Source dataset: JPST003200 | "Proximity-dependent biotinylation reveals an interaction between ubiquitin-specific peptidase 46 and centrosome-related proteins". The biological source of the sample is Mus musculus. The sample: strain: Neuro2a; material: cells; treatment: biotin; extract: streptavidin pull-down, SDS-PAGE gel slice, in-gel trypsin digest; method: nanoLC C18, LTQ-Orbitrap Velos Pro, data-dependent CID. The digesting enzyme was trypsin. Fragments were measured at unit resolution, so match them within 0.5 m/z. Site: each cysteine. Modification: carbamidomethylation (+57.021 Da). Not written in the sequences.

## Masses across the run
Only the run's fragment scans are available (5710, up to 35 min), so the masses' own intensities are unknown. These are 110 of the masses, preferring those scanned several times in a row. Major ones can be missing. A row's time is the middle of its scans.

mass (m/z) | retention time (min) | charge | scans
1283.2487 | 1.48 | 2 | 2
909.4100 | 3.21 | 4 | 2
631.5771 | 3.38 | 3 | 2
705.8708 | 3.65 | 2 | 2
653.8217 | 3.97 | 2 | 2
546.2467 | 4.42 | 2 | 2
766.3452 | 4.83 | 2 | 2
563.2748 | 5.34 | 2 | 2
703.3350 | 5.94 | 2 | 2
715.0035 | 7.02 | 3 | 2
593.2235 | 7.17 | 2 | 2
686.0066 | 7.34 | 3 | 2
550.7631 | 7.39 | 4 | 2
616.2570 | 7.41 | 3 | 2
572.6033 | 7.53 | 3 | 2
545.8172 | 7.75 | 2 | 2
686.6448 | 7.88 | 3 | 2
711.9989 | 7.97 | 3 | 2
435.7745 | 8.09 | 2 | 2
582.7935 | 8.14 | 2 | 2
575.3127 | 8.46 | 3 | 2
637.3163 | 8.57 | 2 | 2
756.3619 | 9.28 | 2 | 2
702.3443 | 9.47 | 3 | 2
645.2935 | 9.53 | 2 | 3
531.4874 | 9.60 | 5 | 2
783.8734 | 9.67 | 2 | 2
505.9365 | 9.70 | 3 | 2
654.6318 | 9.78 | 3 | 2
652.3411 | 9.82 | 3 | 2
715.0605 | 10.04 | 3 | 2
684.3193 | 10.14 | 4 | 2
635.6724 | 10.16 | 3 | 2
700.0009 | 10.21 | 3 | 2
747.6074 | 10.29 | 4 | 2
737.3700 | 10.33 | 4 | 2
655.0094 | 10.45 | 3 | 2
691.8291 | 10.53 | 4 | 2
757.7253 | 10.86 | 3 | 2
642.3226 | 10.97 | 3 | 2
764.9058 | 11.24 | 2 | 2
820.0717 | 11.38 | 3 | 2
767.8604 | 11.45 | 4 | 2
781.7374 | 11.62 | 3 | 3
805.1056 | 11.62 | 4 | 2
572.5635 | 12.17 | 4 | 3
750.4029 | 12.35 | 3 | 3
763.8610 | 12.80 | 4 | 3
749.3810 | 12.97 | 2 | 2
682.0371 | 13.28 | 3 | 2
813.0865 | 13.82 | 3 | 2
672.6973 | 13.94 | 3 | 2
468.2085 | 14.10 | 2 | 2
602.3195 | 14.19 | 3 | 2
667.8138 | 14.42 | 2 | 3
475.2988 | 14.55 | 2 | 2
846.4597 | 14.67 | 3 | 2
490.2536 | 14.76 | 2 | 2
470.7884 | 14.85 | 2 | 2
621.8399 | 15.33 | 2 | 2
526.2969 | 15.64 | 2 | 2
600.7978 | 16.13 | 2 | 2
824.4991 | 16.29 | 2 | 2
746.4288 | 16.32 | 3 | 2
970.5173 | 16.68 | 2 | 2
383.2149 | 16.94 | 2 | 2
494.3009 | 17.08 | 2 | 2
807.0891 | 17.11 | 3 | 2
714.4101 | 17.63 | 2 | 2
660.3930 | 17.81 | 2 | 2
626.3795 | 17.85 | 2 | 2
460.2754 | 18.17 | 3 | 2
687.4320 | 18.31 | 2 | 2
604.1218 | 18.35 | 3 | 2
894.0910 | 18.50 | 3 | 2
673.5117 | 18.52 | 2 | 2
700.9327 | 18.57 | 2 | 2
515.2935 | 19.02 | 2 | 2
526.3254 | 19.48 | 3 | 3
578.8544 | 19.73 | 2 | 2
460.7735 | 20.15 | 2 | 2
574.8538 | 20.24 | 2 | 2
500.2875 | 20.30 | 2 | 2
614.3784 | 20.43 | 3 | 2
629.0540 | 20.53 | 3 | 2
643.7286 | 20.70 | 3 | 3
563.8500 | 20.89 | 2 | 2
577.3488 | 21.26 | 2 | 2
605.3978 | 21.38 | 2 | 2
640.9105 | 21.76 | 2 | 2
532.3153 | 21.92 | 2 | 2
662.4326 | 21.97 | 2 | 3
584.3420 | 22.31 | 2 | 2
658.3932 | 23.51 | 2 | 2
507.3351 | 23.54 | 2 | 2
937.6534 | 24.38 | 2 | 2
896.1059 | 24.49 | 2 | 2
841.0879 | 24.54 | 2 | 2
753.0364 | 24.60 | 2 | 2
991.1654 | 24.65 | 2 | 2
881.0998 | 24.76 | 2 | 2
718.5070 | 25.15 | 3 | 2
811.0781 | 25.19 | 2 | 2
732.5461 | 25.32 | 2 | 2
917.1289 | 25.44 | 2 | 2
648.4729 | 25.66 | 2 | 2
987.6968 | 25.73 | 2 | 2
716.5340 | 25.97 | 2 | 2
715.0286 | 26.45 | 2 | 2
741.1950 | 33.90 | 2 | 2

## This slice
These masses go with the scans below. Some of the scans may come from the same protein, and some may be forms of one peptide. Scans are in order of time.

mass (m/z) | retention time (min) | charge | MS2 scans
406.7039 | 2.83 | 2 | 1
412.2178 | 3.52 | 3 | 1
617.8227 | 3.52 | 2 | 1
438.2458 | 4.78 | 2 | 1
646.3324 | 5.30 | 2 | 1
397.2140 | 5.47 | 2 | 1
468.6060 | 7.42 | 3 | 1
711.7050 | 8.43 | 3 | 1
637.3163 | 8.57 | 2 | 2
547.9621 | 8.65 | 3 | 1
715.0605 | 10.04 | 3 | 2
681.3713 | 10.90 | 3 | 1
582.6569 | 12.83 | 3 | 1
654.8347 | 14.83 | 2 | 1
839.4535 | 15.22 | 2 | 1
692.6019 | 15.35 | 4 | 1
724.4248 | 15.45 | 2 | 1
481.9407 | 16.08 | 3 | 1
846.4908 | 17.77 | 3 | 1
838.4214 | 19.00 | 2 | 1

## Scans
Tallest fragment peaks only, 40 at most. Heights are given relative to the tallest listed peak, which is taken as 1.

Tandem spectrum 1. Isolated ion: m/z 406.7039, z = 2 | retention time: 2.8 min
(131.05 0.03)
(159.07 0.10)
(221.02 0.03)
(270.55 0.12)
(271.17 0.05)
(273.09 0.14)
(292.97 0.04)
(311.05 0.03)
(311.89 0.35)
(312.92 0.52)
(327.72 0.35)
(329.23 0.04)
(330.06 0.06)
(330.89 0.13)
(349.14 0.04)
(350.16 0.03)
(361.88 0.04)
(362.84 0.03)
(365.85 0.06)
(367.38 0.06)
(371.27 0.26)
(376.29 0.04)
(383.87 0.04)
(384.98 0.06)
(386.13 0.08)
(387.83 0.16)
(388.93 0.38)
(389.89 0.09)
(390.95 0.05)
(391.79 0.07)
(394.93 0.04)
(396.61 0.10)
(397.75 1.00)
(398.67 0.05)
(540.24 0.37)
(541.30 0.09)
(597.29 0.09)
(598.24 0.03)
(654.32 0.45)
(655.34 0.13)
Match: ASGGPGGGPR (almost certain)
Interpreted peaks:
| m/z | ion |
|---|---|
| 397.75 | precursor-18^2 |
| 654.32 | y8 |
| 540.24 | y6 |
| 327.72 | y8^2 |
| 371.27 | y9^2 |
| 273.09 | b4 |
| 655.34 | y8+i |
| 270.55 | y6^2 |
| 159.07 | b2 |
| 597.29 | y7 |
| 386.13 | y4 |
| 329.23 | y3 |
| 131.05 | a2 |
| 598.24 | y7+i |

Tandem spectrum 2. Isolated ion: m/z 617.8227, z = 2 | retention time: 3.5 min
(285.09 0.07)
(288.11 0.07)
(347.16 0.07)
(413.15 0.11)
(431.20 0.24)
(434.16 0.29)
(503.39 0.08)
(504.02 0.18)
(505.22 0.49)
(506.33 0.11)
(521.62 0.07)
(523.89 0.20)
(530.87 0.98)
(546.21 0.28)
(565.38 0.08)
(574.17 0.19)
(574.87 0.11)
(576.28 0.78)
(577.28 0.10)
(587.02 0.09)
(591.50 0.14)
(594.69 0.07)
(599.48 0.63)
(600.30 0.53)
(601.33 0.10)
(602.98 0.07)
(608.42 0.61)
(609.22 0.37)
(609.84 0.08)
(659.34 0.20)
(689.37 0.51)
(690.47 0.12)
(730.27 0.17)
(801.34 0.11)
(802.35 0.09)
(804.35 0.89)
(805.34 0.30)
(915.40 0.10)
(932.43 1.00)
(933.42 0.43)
Match: SSKQDLAASTAR (almost certain)
Interpreted peaks:
| m/z | ion |
|---|---|
| 932.43 | y9 |
| 530.87 | y10^2 or b11^2 |
| 804.35 | y8 |
| 576.28 | y6 |
| 689.37 | y7 |
| 505.22 | y5 |
| 933.42 | y9+i |
| 805.34 | y8+i |
| 434.16 | y4 |
| 546.21 | b5 |
| 431.20 | b4 |
| 659.34 | b6 |
| 574.17 | y11^2 |
| 730.27 | b7 |
| 690.47 | y7+i |
| 413.15 | b4-18 |
| 506.33 | y5+i |
| 801.34 | b8 |
| 915.40 | y9-17 |
| 577.28 | y6+i |
| 565.38 | y11-18^2 |
| 347.16 | y3 |
| 285.09 | b3-18 |

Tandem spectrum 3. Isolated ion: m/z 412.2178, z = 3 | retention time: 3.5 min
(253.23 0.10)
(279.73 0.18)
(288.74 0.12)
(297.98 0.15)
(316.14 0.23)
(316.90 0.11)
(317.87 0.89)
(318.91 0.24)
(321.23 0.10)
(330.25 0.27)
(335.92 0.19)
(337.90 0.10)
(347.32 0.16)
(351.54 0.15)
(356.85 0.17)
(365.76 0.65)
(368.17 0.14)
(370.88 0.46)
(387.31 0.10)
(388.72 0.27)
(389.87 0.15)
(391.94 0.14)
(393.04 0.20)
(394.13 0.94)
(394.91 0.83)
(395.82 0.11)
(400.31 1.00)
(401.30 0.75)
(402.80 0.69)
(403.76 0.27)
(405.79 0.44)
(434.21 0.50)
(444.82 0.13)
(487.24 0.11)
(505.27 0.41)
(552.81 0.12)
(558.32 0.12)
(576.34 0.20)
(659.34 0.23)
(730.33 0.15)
Same neutral mass as scan 2, at another charge and at about the same time. Recurring here: scan 2's b6, b7, y3, y4, y5 and y6.
Match: SSKQDLAASTAR (highly likely)
Interpreted peaks:
| m/z | ion |
|---|---|
| 402.80 | y8^2 |
| 365.76 | b7^2 |
| 434.21 | y4 |
| 505.27 | y5 |
| 330.25 | b6^2 or y3-17 |
| 659.34 | b6 |
| 576.34 | y6 |
| 356.85 | b7-18^2 |
| 347.32 | y3 |
| 730.33 | b7 |
| 444.82 | b9^2 |
| 288.74 | y6^2 |
| 487.24 | y5-18 |
| 253.23 | y5^2 |
| 321.23 | b6-18^2 |

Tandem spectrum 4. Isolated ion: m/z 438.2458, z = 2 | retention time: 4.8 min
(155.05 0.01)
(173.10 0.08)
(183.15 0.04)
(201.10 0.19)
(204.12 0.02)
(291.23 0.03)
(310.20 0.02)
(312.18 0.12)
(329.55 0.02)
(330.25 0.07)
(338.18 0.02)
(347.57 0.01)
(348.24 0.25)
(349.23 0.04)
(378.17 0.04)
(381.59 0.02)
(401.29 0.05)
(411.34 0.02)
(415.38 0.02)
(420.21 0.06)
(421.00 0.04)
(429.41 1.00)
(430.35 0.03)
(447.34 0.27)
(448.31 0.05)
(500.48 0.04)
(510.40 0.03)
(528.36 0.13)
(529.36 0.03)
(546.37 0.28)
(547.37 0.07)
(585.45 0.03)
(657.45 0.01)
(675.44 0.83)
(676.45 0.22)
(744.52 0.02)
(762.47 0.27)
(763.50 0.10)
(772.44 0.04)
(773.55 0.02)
Match: LSEVVGSGK (almost certain)
Interpreted peaks:
| m/z | ion |
|---|---|
| 429.41 | precursor-18^2 |
| 675.44 | y7 |
| 546.37 | y6 |
| 762.47 | y8 |
| 447.34 | y5 |
| 348.24 | y4 |
| 676.45 | y7+i |
| 201.10 | b2 |
| 528.36 | b5 |
| 312.18 | b3-18 |
| 763.50 | y8+i |
| 173.10 | a2 |
| 547.37 | y6+i |
| 401.29 | a4 |
| 448.31 | y5+i |
| 183.15 | b2-18 |
| 510.40 | b5-18 |
| 291.23 | y3 |
| 585.45 | b6 |
| 744.52 | y8-18 |
| 411.34 | b4-18 |
| 204.12 | y2 |
| 657.45 | y7-18 |

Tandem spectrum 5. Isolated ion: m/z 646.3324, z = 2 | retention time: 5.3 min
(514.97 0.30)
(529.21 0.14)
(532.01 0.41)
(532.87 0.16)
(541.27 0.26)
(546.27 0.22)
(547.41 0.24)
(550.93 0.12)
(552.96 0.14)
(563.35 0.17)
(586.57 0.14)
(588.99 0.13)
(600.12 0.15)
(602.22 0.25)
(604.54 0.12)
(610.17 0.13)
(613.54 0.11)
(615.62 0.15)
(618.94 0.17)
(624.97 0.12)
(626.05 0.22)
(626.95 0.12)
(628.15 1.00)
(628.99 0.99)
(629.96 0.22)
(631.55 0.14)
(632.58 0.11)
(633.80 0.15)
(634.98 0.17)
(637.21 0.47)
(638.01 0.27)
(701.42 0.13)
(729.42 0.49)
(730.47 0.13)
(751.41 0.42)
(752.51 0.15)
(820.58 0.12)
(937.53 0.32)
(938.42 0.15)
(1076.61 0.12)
Match: VVRGEGMPQYR (highly likely)
Interpreted peaks:
| m/z | ion |
|---|---|
| 729.42 | b7 |
| 637.21 | precursor-18^2 |
| 751.41 | y6 |
| 937.53 | y8 |
| 541.27 | b5 |
| 547.41 | y9^2 |
| 546.27 | y4-17 |
| 563.35 | y4 |
| 938.42 | y8+i |
| 752.51 | y6+i |
| 701.42 | a7 |
| 730.47 | b7+i |

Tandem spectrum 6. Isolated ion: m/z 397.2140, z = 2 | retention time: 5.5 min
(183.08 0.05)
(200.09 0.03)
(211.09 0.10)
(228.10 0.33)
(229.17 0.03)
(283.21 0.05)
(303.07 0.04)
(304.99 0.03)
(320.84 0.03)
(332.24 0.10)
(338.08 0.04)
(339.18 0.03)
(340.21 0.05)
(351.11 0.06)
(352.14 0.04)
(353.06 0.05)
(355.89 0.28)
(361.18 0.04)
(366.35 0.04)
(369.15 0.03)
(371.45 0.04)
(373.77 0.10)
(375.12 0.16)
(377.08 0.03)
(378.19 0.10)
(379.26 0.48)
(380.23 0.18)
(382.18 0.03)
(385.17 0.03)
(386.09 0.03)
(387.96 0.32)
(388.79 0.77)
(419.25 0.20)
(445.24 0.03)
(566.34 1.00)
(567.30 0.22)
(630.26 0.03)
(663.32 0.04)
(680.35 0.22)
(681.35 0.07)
Match: LNFSGQK (highly likely)
Interpreted peaks:
| m/z | ion |
|---|---|
| 566.34 | y5 |
| 228.10 | b2 |
| 387.96 | precursor-18^2 |
| 680.35 | y6 |
| 567.30 | y5+i |
| 419.25 | y4 |
| 375.12 | b3 |
| 332.24 | y3 |
| 211.09 | b2-17 |
| 681.35 | y6+i |
| 663.32 | y6-17 |
| 630.26 | b6-17 |
| 445.24 | b4-17 |
| 200.09 | a2 |

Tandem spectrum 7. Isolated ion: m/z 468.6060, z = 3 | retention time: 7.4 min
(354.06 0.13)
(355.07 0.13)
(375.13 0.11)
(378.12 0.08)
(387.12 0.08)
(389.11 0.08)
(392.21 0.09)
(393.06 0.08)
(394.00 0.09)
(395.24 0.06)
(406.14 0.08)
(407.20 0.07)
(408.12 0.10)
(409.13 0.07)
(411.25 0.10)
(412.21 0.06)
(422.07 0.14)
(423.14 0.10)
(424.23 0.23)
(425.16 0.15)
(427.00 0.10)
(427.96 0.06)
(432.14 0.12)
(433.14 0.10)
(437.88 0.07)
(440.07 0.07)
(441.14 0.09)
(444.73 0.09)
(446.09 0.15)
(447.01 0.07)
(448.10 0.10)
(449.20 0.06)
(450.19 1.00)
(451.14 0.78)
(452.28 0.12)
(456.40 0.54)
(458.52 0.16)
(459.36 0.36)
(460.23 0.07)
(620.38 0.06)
Match: GKQVSVALSSGTIR with an M+1 precursor (less likely)
Interpreted peaks:
| m/z | ion |
|---|---|
| 446.09 | y4 |
| 392.21 | b8^2 |
| 389.11 | y3 |
| 620.38 | y6 |

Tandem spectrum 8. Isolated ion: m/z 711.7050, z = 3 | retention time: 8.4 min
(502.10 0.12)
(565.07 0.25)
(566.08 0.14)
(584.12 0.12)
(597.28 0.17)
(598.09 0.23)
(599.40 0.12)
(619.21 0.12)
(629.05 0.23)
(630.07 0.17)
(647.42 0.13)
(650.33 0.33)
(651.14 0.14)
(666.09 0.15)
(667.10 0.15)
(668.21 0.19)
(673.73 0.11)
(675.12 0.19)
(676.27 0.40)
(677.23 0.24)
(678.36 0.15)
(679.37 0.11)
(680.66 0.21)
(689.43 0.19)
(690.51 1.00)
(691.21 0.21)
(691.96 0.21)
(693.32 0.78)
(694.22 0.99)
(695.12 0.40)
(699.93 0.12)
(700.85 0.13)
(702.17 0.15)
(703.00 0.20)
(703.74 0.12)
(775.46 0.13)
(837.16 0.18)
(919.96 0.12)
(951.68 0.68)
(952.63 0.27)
Match: LAM(ox)ENNIKLSEVVGSGKDGR (highly likely)
Interpreted peaks:
| m/z | ion |
|---|---|
| 951.68 | b18^2 |
| 676.27 | y7 |
| 650.33 | y18^3 |
| 689.43 | b6 |
| 837.16 | y16^2 |
| 775.46 | y8 |
| 619.21 | y6 |

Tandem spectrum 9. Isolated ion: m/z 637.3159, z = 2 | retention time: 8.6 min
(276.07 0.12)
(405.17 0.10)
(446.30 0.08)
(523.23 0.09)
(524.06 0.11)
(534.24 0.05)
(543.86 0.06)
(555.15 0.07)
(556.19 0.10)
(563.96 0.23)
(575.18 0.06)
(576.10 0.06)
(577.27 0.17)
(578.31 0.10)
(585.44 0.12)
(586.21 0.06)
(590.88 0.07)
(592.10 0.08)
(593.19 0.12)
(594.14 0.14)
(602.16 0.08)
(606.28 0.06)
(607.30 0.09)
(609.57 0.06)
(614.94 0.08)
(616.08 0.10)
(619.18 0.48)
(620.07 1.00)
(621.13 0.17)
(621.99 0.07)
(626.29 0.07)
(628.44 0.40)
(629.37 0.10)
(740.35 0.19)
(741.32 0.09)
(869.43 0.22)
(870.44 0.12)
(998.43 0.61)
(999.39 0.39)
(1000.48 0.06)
Match: FKEEYMTLGR (almost certain)
Interpreted peaks:
| m/z | ion |
|---|---|
| 998.43 | y8 |
| 628.44 | precursor-18^2 |
| 999.39 | y8+i |
| 563.96 | y9^2 |
| 869.43 | y7 |
| 740.35 | y6 |
| 577.27 | y5 |
| 276.07 | b2 |
| 870.44 | y7+i |
| 405.17 | b3 |
| 741.32 | y6+i |
| 446.30 | y4 |
| 534.24 | b4 |

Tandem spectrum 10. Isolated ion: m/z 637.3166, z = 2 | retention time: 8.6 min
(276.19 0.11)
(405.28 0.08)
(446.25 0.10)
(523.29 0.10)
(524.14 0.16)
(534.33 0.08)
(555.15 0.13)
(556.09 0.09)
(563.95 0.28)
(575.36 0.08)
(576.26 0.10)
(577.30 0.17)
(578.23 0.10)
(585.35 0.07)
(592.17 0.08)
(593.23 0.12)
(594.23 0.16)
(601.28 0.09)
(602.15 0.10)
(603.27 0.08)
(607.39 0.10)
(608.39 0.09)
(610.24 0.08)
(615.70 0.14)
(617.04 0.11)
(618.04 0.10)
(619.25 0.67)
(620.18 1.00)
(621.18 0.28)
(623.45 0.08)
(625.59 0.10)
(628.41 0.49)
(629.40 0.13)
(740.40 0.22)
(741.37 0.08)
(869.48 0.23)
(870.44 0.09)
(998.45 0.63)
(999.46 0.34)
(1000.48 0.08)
Same precursor as scan 9 and at about the same time. Shared peaks include that scan's b3, b4, y4, y5, y6, y7, y8 and y9^2.
Match: FKEEYMTLGR (almost certain)
Interpreted peaks:
| m/z | ion |
|---|---|
| 998.45 | y8 |
| 628.41 | precursor-18^2 |
| 999.46 | y8+i |
| 563.95 | y9^2 |
| 869.48 | y7 |
| 740.40 | y6 |
| 577.30 | y5 |
| 276.19 | b2 |
| 446.25 | y4 |
| 870.44 | y7+i |
| 534.33 | b4 |
| 405.28 | b3 |
| 741.37 | y6+i |

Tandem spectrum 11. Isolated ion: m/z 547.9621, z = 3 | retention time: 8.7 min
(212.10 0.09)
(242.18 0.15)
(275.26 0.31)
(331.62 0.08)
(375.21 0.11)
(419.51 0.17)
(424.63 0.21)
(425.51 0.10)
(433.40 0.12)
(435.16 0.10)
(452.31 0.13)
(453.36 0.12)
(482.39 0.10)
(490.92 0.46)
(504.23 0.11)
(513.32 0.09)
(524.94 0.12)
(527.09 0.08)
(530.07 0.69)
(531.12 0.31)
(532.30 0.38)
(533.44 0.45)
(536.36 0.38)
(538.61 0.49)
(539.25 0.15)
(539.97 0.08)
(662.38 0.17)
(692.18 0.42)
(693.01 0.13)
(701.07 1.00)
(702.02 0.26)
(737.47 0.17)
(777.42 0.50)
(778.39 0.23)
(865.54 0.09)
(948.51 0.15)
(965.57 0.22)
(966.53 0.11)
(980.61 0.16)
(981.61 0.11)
Match: LKPNLGNGADLPNYR (almost certain)
Interpreted peaks:
| m/z | ion |
|---|---|
| 701.07 | y13^2 |
| 777.42 | y6 |
| 490.92 | b10^2 |
| 532.30 | y4-17 |
| 275.26 | y4^2 |
| 778.39 | y6+i |
| 662.38 | y5 |
| 737.47 | b7 |
| 980.61 | b10 |
| 539.25 | y10^2 |
| 242.18 | b2 |
| 452.31 | y3 |
| 433.40 | b9^2 |
| 981.61 | b10+i |
| 865.54 | b9 |
| 331.62 | y5^2 |

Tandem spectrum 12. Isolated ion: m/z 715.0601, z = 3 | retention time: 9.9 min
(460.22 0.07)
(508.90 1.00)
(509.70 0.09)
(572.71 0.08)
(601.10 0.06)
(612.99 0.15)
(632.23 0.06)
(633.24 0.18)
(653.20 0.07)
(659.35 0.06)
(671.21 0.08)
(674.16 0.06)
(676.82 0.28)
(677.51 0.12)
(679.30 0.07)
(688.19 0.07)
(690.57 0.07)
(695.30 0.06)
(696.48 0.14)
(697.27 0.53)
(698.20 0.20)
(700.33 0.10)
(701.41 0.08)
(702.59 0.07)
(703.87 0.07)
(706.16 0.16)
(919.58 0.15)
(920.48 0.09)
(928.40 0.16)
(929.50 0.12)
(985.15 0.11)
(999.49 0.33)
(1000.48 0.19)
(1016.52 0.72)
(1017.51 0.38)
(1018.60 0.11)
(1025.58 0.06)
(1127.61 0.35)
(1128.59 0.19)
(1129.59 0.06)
Match: DRTFPTPIAKPPVFTGKDR (highly likely)
Interpreted peaks:
| m/z | ion |
|---|---|
| 508.90 | y9^2 |
| 1016.52 | y9 |
| 1017.51 | y9+i |
| 1127.61 | b10 |
| 999.49 | b9 |
| 676.82 | y18^3 |
| 1000.48 | b9+i |
| 1128.59 | b10+i |
| 928.40 | b8 |
| 612.99 | b11^2 |
| 919.58 | y8 |
| 929.50 | b8+i |
| 985.15 | b18^2 |
| 700.33 | b6-18 |
| 920.48 | y8+i |
| 572.71 | y10^2 |
| 460.22 | y8^2 |

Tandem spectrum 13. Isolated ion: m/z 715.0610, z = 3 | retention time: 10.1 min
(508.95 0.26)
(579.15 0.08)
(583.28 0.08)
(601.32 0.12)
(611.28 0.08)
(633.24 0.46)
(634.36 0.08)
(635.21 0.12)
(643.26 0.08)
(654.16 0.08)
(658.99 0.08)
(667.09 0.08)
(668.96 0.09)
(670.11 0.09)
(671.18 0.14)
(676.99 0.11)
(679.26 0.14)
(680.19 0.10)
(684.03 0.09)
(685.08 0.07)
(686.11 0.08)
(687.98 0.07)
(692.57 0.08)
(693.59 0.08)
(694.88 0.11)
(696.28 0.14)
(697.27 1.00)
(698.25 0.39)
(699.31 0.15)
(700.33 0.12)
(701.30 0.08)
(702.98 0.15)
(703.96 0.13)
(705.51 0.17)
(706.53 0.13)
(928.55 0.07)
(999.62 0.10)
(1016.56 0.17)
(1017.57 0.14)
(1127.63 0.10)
Same precursor as scan 12 and at about the same time. The peaks in common include that scan's b8, b9, b10, y9, y9^2 and y18^3.
Match: DRTFPTPIAKPPVFTGKDR (about even)
Interpreted peaks:
| m/z | ion |
|---|---|
| 508.95 | y9^2 |
| 1016.56 | y9 |
| 676.99 | y18^3 |
| 999.62 | b9 |
| 1127.63 | b10 |
| 928.55 | b8 |

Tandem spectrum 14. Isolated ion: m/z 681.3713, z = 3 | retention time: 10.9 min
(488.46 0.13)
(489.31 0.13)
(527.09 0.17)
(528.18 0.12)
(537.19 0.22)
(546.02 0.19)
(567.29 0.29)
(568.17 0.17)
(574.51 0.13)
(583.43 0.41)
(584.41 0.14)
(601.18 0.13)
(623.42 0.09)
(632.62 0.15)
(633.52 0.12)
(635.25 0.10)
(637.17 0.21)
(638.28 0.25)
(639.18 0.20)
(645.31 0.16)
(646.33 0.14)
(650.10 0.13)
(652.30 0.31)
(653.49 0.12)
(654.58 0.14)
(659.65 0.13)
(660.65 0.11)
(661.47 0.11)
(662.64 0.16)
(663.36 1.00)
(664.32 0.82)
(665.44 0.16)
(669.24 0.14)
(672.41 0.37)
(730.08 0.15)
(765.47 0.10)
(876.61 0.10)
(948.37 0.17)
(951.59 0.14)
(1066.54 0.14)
Match: VGLKGQPPVVDGELYNEVK with an M+1 precursor (almost certain)
Interpreted peaks:
| m/z | ion |
|---|---|
| 663.36 | b7-17 |
| 583.43 | b6 or y10^2 |
| 672.41 | y12-18^2 |
| 652.30 | y5 |
| 546.02 | b11^2 |
| 948.37 | b18^2 |
| 730.08 | y13^2 |
| 1066.54 | y9 |
| 951.59 | y8 |
| 574.51 | b12^2 or y10-18^2 |
| 488.46 | b10^2 |
| 653.49 | y5+i |
| 876.61 | b9 |
| 765.47 | y6 |

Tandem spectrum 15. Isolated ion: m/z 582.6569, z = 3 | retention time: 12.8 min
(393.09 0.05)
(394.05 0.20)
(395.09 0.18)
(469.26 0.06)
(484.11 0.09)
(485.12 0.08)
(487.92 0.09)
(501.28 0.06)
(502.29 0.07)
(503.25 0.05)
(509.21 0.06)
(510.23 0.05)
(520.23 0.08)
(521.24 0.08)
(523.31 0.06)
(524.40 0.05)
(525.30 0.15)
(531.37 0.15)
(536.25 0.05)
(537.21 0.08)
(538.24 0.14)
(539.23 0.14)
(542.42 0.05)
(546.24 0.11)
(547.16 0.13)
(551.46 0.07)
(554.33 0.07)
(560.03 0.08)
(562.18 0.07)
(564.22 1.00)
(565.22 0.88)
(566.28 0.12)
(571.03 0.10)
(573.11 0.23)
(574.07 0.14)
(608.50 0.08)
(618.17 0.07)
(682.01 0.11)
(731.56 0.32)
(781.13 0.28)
Match: GQVVQFKLSDIGEGIR (about even)
Interpreted peaks:
| m/z | ion |
|---|---|
| 731.56 | y13^2 |
| 781.13 | y14^2 |
| 531.37 | y5 |
| 682.01 | y12^2 |
| 521.24 | y14^3 |
| 608.50 | b11^2 |

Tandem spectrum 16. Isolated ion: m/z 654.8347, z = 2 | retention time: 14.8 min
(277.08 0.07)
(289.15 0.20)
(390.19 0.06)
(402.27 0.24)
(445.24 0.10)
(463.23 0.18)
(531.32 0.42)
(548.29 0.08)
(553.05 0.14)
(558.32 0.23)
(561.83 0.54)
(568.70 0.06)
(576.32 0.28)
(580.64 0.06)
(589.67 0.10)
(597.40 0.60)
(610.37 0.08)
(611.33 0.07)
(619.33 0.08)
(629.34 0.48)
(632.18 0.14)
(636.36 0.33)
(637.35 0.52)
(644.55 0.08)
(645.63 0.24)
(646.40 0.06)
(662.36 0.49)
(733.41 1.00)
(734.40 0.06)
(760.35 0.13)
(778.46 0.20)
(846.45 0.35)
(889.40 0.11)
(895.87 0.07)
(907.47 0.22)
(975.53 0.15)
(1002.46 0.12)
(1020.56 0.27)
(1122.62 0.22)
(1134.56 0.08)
Match: SVFEIAMELNR (almost certain)
Interpreted peaks:
| m/z | ion |
|---|---|
| 733.41 | y6 |
| 561.83 | y9^2 |
| 662.36 | y5 |
| 629.34 | b6-18 |
| 531.32 | y4 |
| 846.45 | y7 |
| 576.32 | b5 |
| 1020.56 | b9 |
| 402.27 | y3 |
| 645.63 | precursor-18^2 |
| 558.32 | b5-18 |
| 907.47 | b8 |
| 1122.62 | y9 |
| 289.15 | y2 |
| 778.46 | b7 |
| 463.23 | b4 |
| 975.53 | y8 |
| 760.35 | b7-18 |
| 1002.46 | b9-18 |
| 889.40 | b8-18 |
| 445.24 | b4-18 |
| 548.29 | a5 |
| 1134.56 | b10 |
| 619.33 | a6 |
| 734.40 | y6+i |

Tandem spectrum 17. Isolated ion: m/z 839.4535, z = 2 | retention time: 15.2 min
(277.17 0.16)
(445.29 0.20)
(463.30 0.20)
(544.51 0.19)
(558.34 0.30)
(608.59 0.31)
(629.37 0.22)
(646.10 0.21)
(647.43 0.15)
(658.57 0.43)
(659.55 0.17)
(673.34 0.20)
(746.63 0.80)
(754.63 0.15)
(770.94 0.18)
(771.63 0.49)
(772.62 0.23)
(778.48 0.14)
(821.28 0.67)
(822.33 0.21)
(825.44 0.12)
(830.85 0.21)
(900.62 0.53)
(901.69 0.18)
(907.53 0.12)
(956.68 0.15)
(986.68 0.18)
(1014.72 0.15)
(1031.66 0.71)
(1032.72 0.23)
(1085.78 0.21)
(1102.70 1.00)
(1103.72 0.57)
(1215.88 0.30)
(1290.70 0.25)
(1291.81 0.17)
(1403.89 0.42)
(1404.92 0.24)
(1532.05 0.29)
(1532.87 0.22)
Compared with scan 16, this peptide measures about 369.24 Da heavier. The peaks in common include that scan's b4, b7 and b8. Moved by the same mass: that scan's y2 to 658.57 (y5 here), y3 to 771.63 (y6 here), y4 to 900.62 (y7 here), y5 to 1031.66 (y8 here), y6 to 1102.70 (y9 here).
Match: SVFEIAMELNRLQK (almost certain)
Interpreted peaks:
| m/z | ion |
|---|---|
| 1102.70 | y9 |
| 746.63 | y12^2 |
| 1031.66 | y8 |
| 1103.72 | y9+i |
| 900.62 | y7 |
| 771.63 | y6 |
| 658.57 | y5 |
| 1403.89 | b12 |
| 608.59 | y10^2 |
| 558.34 | b5-18 |
| 1215.88 | y10 |
| 1532.05 | b13 |
| 1290.70 | b11 |
| 1404.92 | b12+i |
| 1032.72 | y8+i |
| 772.62 | y6+i |
| 629.37 | b6-18 |
| 1532.87 | b13+i |
| 646.10 | b11^2 |
| 830.85 | precursor-18^2 |
| 1085.78 | y9-17 |
| 463.30 | b4 |
| 445.29 | b4-18 |
| 544.51 | y4 |
| 901.69 | y7+i |
| 1291.81 | b11+i |
| 659.55 | y5+i |
| 754.63 | y6-17 |
| 647.43 | b6 |
| 1014.72 | y8-17 |
| 778.48 | b7 |
| 907.53 | b8 |

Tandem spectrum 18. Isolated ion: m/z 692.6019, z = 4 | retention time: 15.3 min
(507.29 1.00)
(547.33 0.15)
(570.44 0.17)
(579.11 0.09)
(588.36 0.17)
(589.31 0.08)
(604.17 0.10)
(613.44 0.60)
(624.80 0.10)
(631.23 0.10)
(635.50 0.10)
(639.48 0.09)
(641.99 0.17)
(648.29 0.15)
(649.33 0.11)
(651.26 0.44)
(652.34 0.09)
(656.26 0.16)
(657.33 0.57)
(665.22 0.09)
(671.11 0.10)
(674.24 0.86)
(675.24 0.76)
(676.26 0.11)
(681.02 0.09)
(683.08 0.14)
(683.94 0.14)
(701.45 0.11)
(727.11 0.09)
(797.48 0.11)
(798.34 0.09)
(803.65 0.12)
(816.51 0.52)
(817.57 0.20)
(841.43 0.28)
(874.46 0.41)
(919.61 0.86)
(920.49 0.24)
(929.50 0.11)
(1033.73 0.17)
Match: TM(ox)SAALKIPHFGYCDEIDLTQLVK with an M+1 precursor (highly likely) or TMSAALKIPH(ox)FGYCDEIDLTQLVK with an M+1 precursor (less likely)
The doubt is over which residue is modified.
Interpreted peaks (best match):
| m/z | ion |
|---|---|
| 919.61 | y15^2 or b16^2 |
| 613.44 | y15^3 or b16^3 |
| 816.51 | y7 |
| 651.26 | b17^3 |
| 874.46 | b23^3 |
| 817.57 | y7+i |
| 1033.73 | b18^2 |
| 570.44 | y5-18 or b15^3 |
| 588.36 | y5 |
| 797.48 | b14^2 |
| 701.45 | y6 |
| 929.50 | y8 or b9 |
| 589.31 | y5+i |

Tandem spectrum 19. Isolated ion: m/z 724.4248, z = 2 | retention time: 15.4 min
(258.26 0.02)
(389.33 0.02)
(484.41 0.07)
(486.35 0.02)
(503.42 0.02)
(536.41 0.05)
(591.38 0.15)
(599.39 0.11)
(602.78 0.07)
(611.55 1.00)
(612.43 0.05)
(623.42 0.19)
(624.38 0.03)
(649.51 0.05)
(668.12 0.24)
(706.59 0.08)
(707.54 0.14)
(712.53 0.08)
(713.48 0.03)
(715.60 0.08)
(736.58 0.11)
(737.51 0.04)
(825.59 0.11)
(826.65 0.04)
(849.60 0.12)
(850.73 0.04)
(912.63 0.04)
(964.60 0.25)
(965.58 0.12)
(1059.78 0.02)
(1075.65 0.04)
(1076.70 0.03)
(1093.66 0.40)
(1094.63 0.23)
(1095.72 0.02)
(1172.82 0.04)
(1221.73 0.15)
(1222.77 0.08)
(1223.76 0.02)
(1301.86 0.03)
Match: ILKEDILSFLEK (almost certain)
Interpreted peaks:
| m/z | ion |
|---|---|
| 611.55 | y10^2 |
| 1093.66 | y9 |
| 964.60 | y8 |
| 668.12 | y11^2 |
| 1094.63 | y9+i |
| 623.42 | y5 |
| 1221.73 | y10 |
| 849.60 | y7 |
| 965.58 | y8+i |
| 599.39 | b5 |
| 736.58 | y6 |
| 825.59 | b7 |
| 715.60 | precursor-18^2 |
| 712.53 | b6 |
| 1222.77 | y10+i |
| 484.41 | b4 |
| 536.41 | y4 |
| 737.51 | y6+i |
| 1172.82 | b10 |
| 826.65 | b7+i |
| 850.73 | y7+i |
| 1075.65 | y9-18 |
| 912.63 | b8 |
| 1301.86 | b11 |
| 624.38 | y5+i |
| 713.48 | b6+i |
| 1059.78 | b9 |
| 389.33 | y3 |
| 258.26 | y2-18 |

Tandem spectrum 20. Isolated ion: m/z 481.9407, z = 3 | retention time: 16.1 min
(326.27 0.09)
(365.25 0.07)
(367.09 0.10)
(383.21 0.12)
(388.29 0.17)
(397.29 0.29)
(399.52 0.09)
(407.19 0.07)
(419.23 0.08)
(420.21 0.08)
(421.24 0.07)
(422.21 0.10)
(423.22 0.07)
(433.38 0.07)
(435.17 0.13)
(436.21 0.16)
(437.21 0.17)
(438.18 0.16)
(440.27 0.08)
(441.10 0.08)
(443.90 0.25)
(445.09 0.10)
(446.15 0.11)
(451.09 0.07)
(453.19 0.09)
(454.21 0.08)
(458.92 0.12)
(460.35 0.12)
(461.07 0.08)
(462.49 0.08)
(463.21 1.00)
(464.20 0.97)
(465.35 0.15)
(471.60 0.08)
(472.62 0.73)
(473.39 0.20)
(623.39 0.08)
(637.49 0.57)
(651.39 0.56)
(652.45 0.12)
Match: GIKLSFM(ox)PFFLK (almost certain)
Interpreted peaks:
| m/z | ion |
|---|---|
| 463.21 | y11^3 |
| 637.49 | y10^2 |
| 651.39 | y5 |
| 397.29 | b7^2 |
| 652.45 | y5+i |
| 407.19 | y3 |

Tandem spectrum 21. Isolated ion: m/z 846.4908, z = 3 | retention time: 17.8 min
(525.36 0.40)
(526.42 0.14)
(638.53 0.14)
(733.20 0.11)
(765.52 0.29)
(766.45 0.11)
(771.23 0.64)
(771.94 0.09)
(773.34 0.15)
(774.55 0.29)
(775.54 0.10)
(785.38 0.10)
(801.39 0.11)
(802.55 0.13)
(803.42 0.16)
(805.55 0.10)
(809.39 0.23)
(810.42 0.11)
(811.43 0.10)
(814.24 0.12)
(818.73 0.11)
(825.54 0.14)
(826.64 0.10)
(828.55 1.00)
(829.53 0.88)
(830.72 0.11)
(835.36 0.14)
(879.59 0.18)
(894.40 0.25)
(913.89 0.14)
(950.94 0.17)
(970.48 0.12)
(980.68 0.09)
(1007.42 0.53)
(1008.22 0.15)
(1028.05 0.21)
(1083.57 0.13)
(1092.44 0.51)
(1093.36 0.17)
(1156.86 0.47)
Match: ILKEDILSFLEKQTGAILPPSPK (highly likely)
Interpreted peaks:
| m/z | ion |
|---|---|
| 771.23 | y21^3 or b13-17^2 |
| 1007.42 | b18^2 |
| 1092.44 | y20^2 |
| 525.36 | y5 |
| 894.40 | b16^2 or b8-18 |
| 1028.05 | y19^2 |
| 879.59 | y9 |
| 950.94 | b17^2 |
| 913.89 | y17^2 |
| 526.42 | y5+i |
| 638.53 | y6 |
| 825.54 | b7 |
| 970.48 | y18^2 |
| 805.55 | y8-17 |
| 980.68 | y10 |

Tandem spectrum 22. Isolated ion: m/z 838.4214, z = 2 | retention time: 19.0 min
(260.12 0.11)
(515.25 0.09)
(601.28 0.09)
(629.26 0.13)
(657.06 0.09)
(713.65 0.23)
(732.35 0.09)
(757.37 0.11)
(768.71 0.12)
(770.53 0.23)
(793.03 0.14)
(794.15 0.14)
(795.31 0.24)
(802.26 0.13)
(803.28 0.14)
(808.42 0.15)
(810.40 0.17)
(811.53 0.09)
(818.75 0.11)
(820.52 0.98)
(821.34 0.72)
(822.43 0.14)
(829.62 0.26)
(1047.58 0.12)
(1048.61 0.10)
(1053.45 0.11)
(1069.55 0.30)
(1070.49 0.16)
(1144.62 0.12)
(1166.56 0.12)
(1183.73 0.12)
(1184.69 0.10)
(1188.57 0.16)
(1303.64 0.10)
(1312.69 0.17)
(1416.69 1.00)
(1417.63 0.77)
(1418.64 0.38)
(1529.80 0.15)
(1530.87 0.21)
Match: SYLENPAFMLLDLK with a sodium ion in place of a proton (+21.982 Da); the site is not settled (highly likely)
Interpreted peaks:
| m/z | ion |
|---|---|
| 1416.69 | b12 |
| 1417.63 | b12+i |
| 829.62 | precursor-18^2 |
| 713.65 | y12^2 |
| 1312.69 | y11 |
| 1188.57 | b10 |
| 1529.80 | b13 |
| 629.26 | b5 |
| 1144.62 | y10-17 |
| 1047.58 | y9 |
| 260.12 | y2 |
| 1048.61 | y9+i |
| 601.28 | a5 or y5 |
| 515.25 | b4 |
| 657.06 | y11^2 |
| 732.35 | y6 |

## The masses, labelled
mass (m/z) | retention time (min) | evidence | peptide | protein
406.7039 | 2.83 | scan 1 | ASGGPGGGPR | Elp4
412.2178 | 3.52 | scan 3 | SSKQDLAASTAR | Elp4
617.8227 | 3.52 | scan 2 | SSKQDLAASTAR | Elp4
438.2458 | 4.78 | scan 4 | LSEVVGSGK | Dbt
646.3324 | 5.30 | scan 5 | VVRGEGMPQYR | Dnaja2
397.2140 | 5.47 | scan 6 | LNFSGQK | Wipi1
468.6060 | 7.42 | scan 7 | GKQVSVALSSGTIR with an M+1 precursor (only a guess) | Nudcd3, if the peptide is right
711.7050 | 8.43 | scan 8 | LAM(ox)ENNIKLSEVVGSGKDGR | Dbt
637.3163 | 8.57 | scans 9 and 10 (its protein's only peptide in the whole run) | FKEEYMTLGR | Haus8 (rests on one peptide)
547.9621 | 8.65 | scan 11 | LKPNLGNGADLPNYR | Nudc
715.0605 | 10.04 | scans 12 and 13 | DRTFPTPIAKPPVFTGKDR | Dbt
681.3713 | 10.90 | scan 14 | VGLKGQPPVVDGELYNEVK with an M+1 precursor | Nudc
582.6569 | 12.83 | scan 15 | GQVVQFKLSDIGEGIR (uncertain) | Dbt, if the peptide is right
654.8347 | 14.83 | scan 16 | SVFEIAMELNR | Dbt
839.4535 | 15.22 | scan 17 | SVFEIAMELNRLQK | Dbt
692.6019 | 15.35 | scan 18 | TM(ox)SAALKIPHFGYCDEIDLTQLVK with an M+1 precursor (site uncertain) | Dbt
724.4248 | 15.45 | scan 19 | ILKEDILSFLEK | Dbt
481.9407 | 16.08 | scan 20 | GIKLSFM(ox)PFFLK | Dbt
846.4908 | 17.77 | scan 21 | ILKEDILSFLEKQTGAILPPSPK | Dbt
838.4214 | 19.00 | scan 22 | SYLENPAFMLLDLK and a sodium ion in place of a proton (+21.982 Da), position not fixed by the fragments | Dbt

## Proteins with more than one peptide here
- Scans 1, 2 and 3: 2 peptides of Elongator complex protein 4 (Elp4, Q9ER73). These scans cover residues 35-44 and 394-405 of its 422 residues.
- Scans 4, 8, 12, 16, 17, 18, 19, 20, 21 and 22: 10 peptides of Lipoamide acyltransferase component of branched-chain alpha-keto acid dehydrogenase complex, mitochondrial (Dbt, P53395). These scans cover residues 180-222, 234-252, 266-289, 302-313, 366-379 and 469-482 of its 482 residues. Scans 13 and 15 may belong here too.
- Scans 11 and 14: 2 peptides of Nuclear migration protein nudC (Nudc, O35685). These scans cover residues 160-174 and 210-228 of its 332 residues.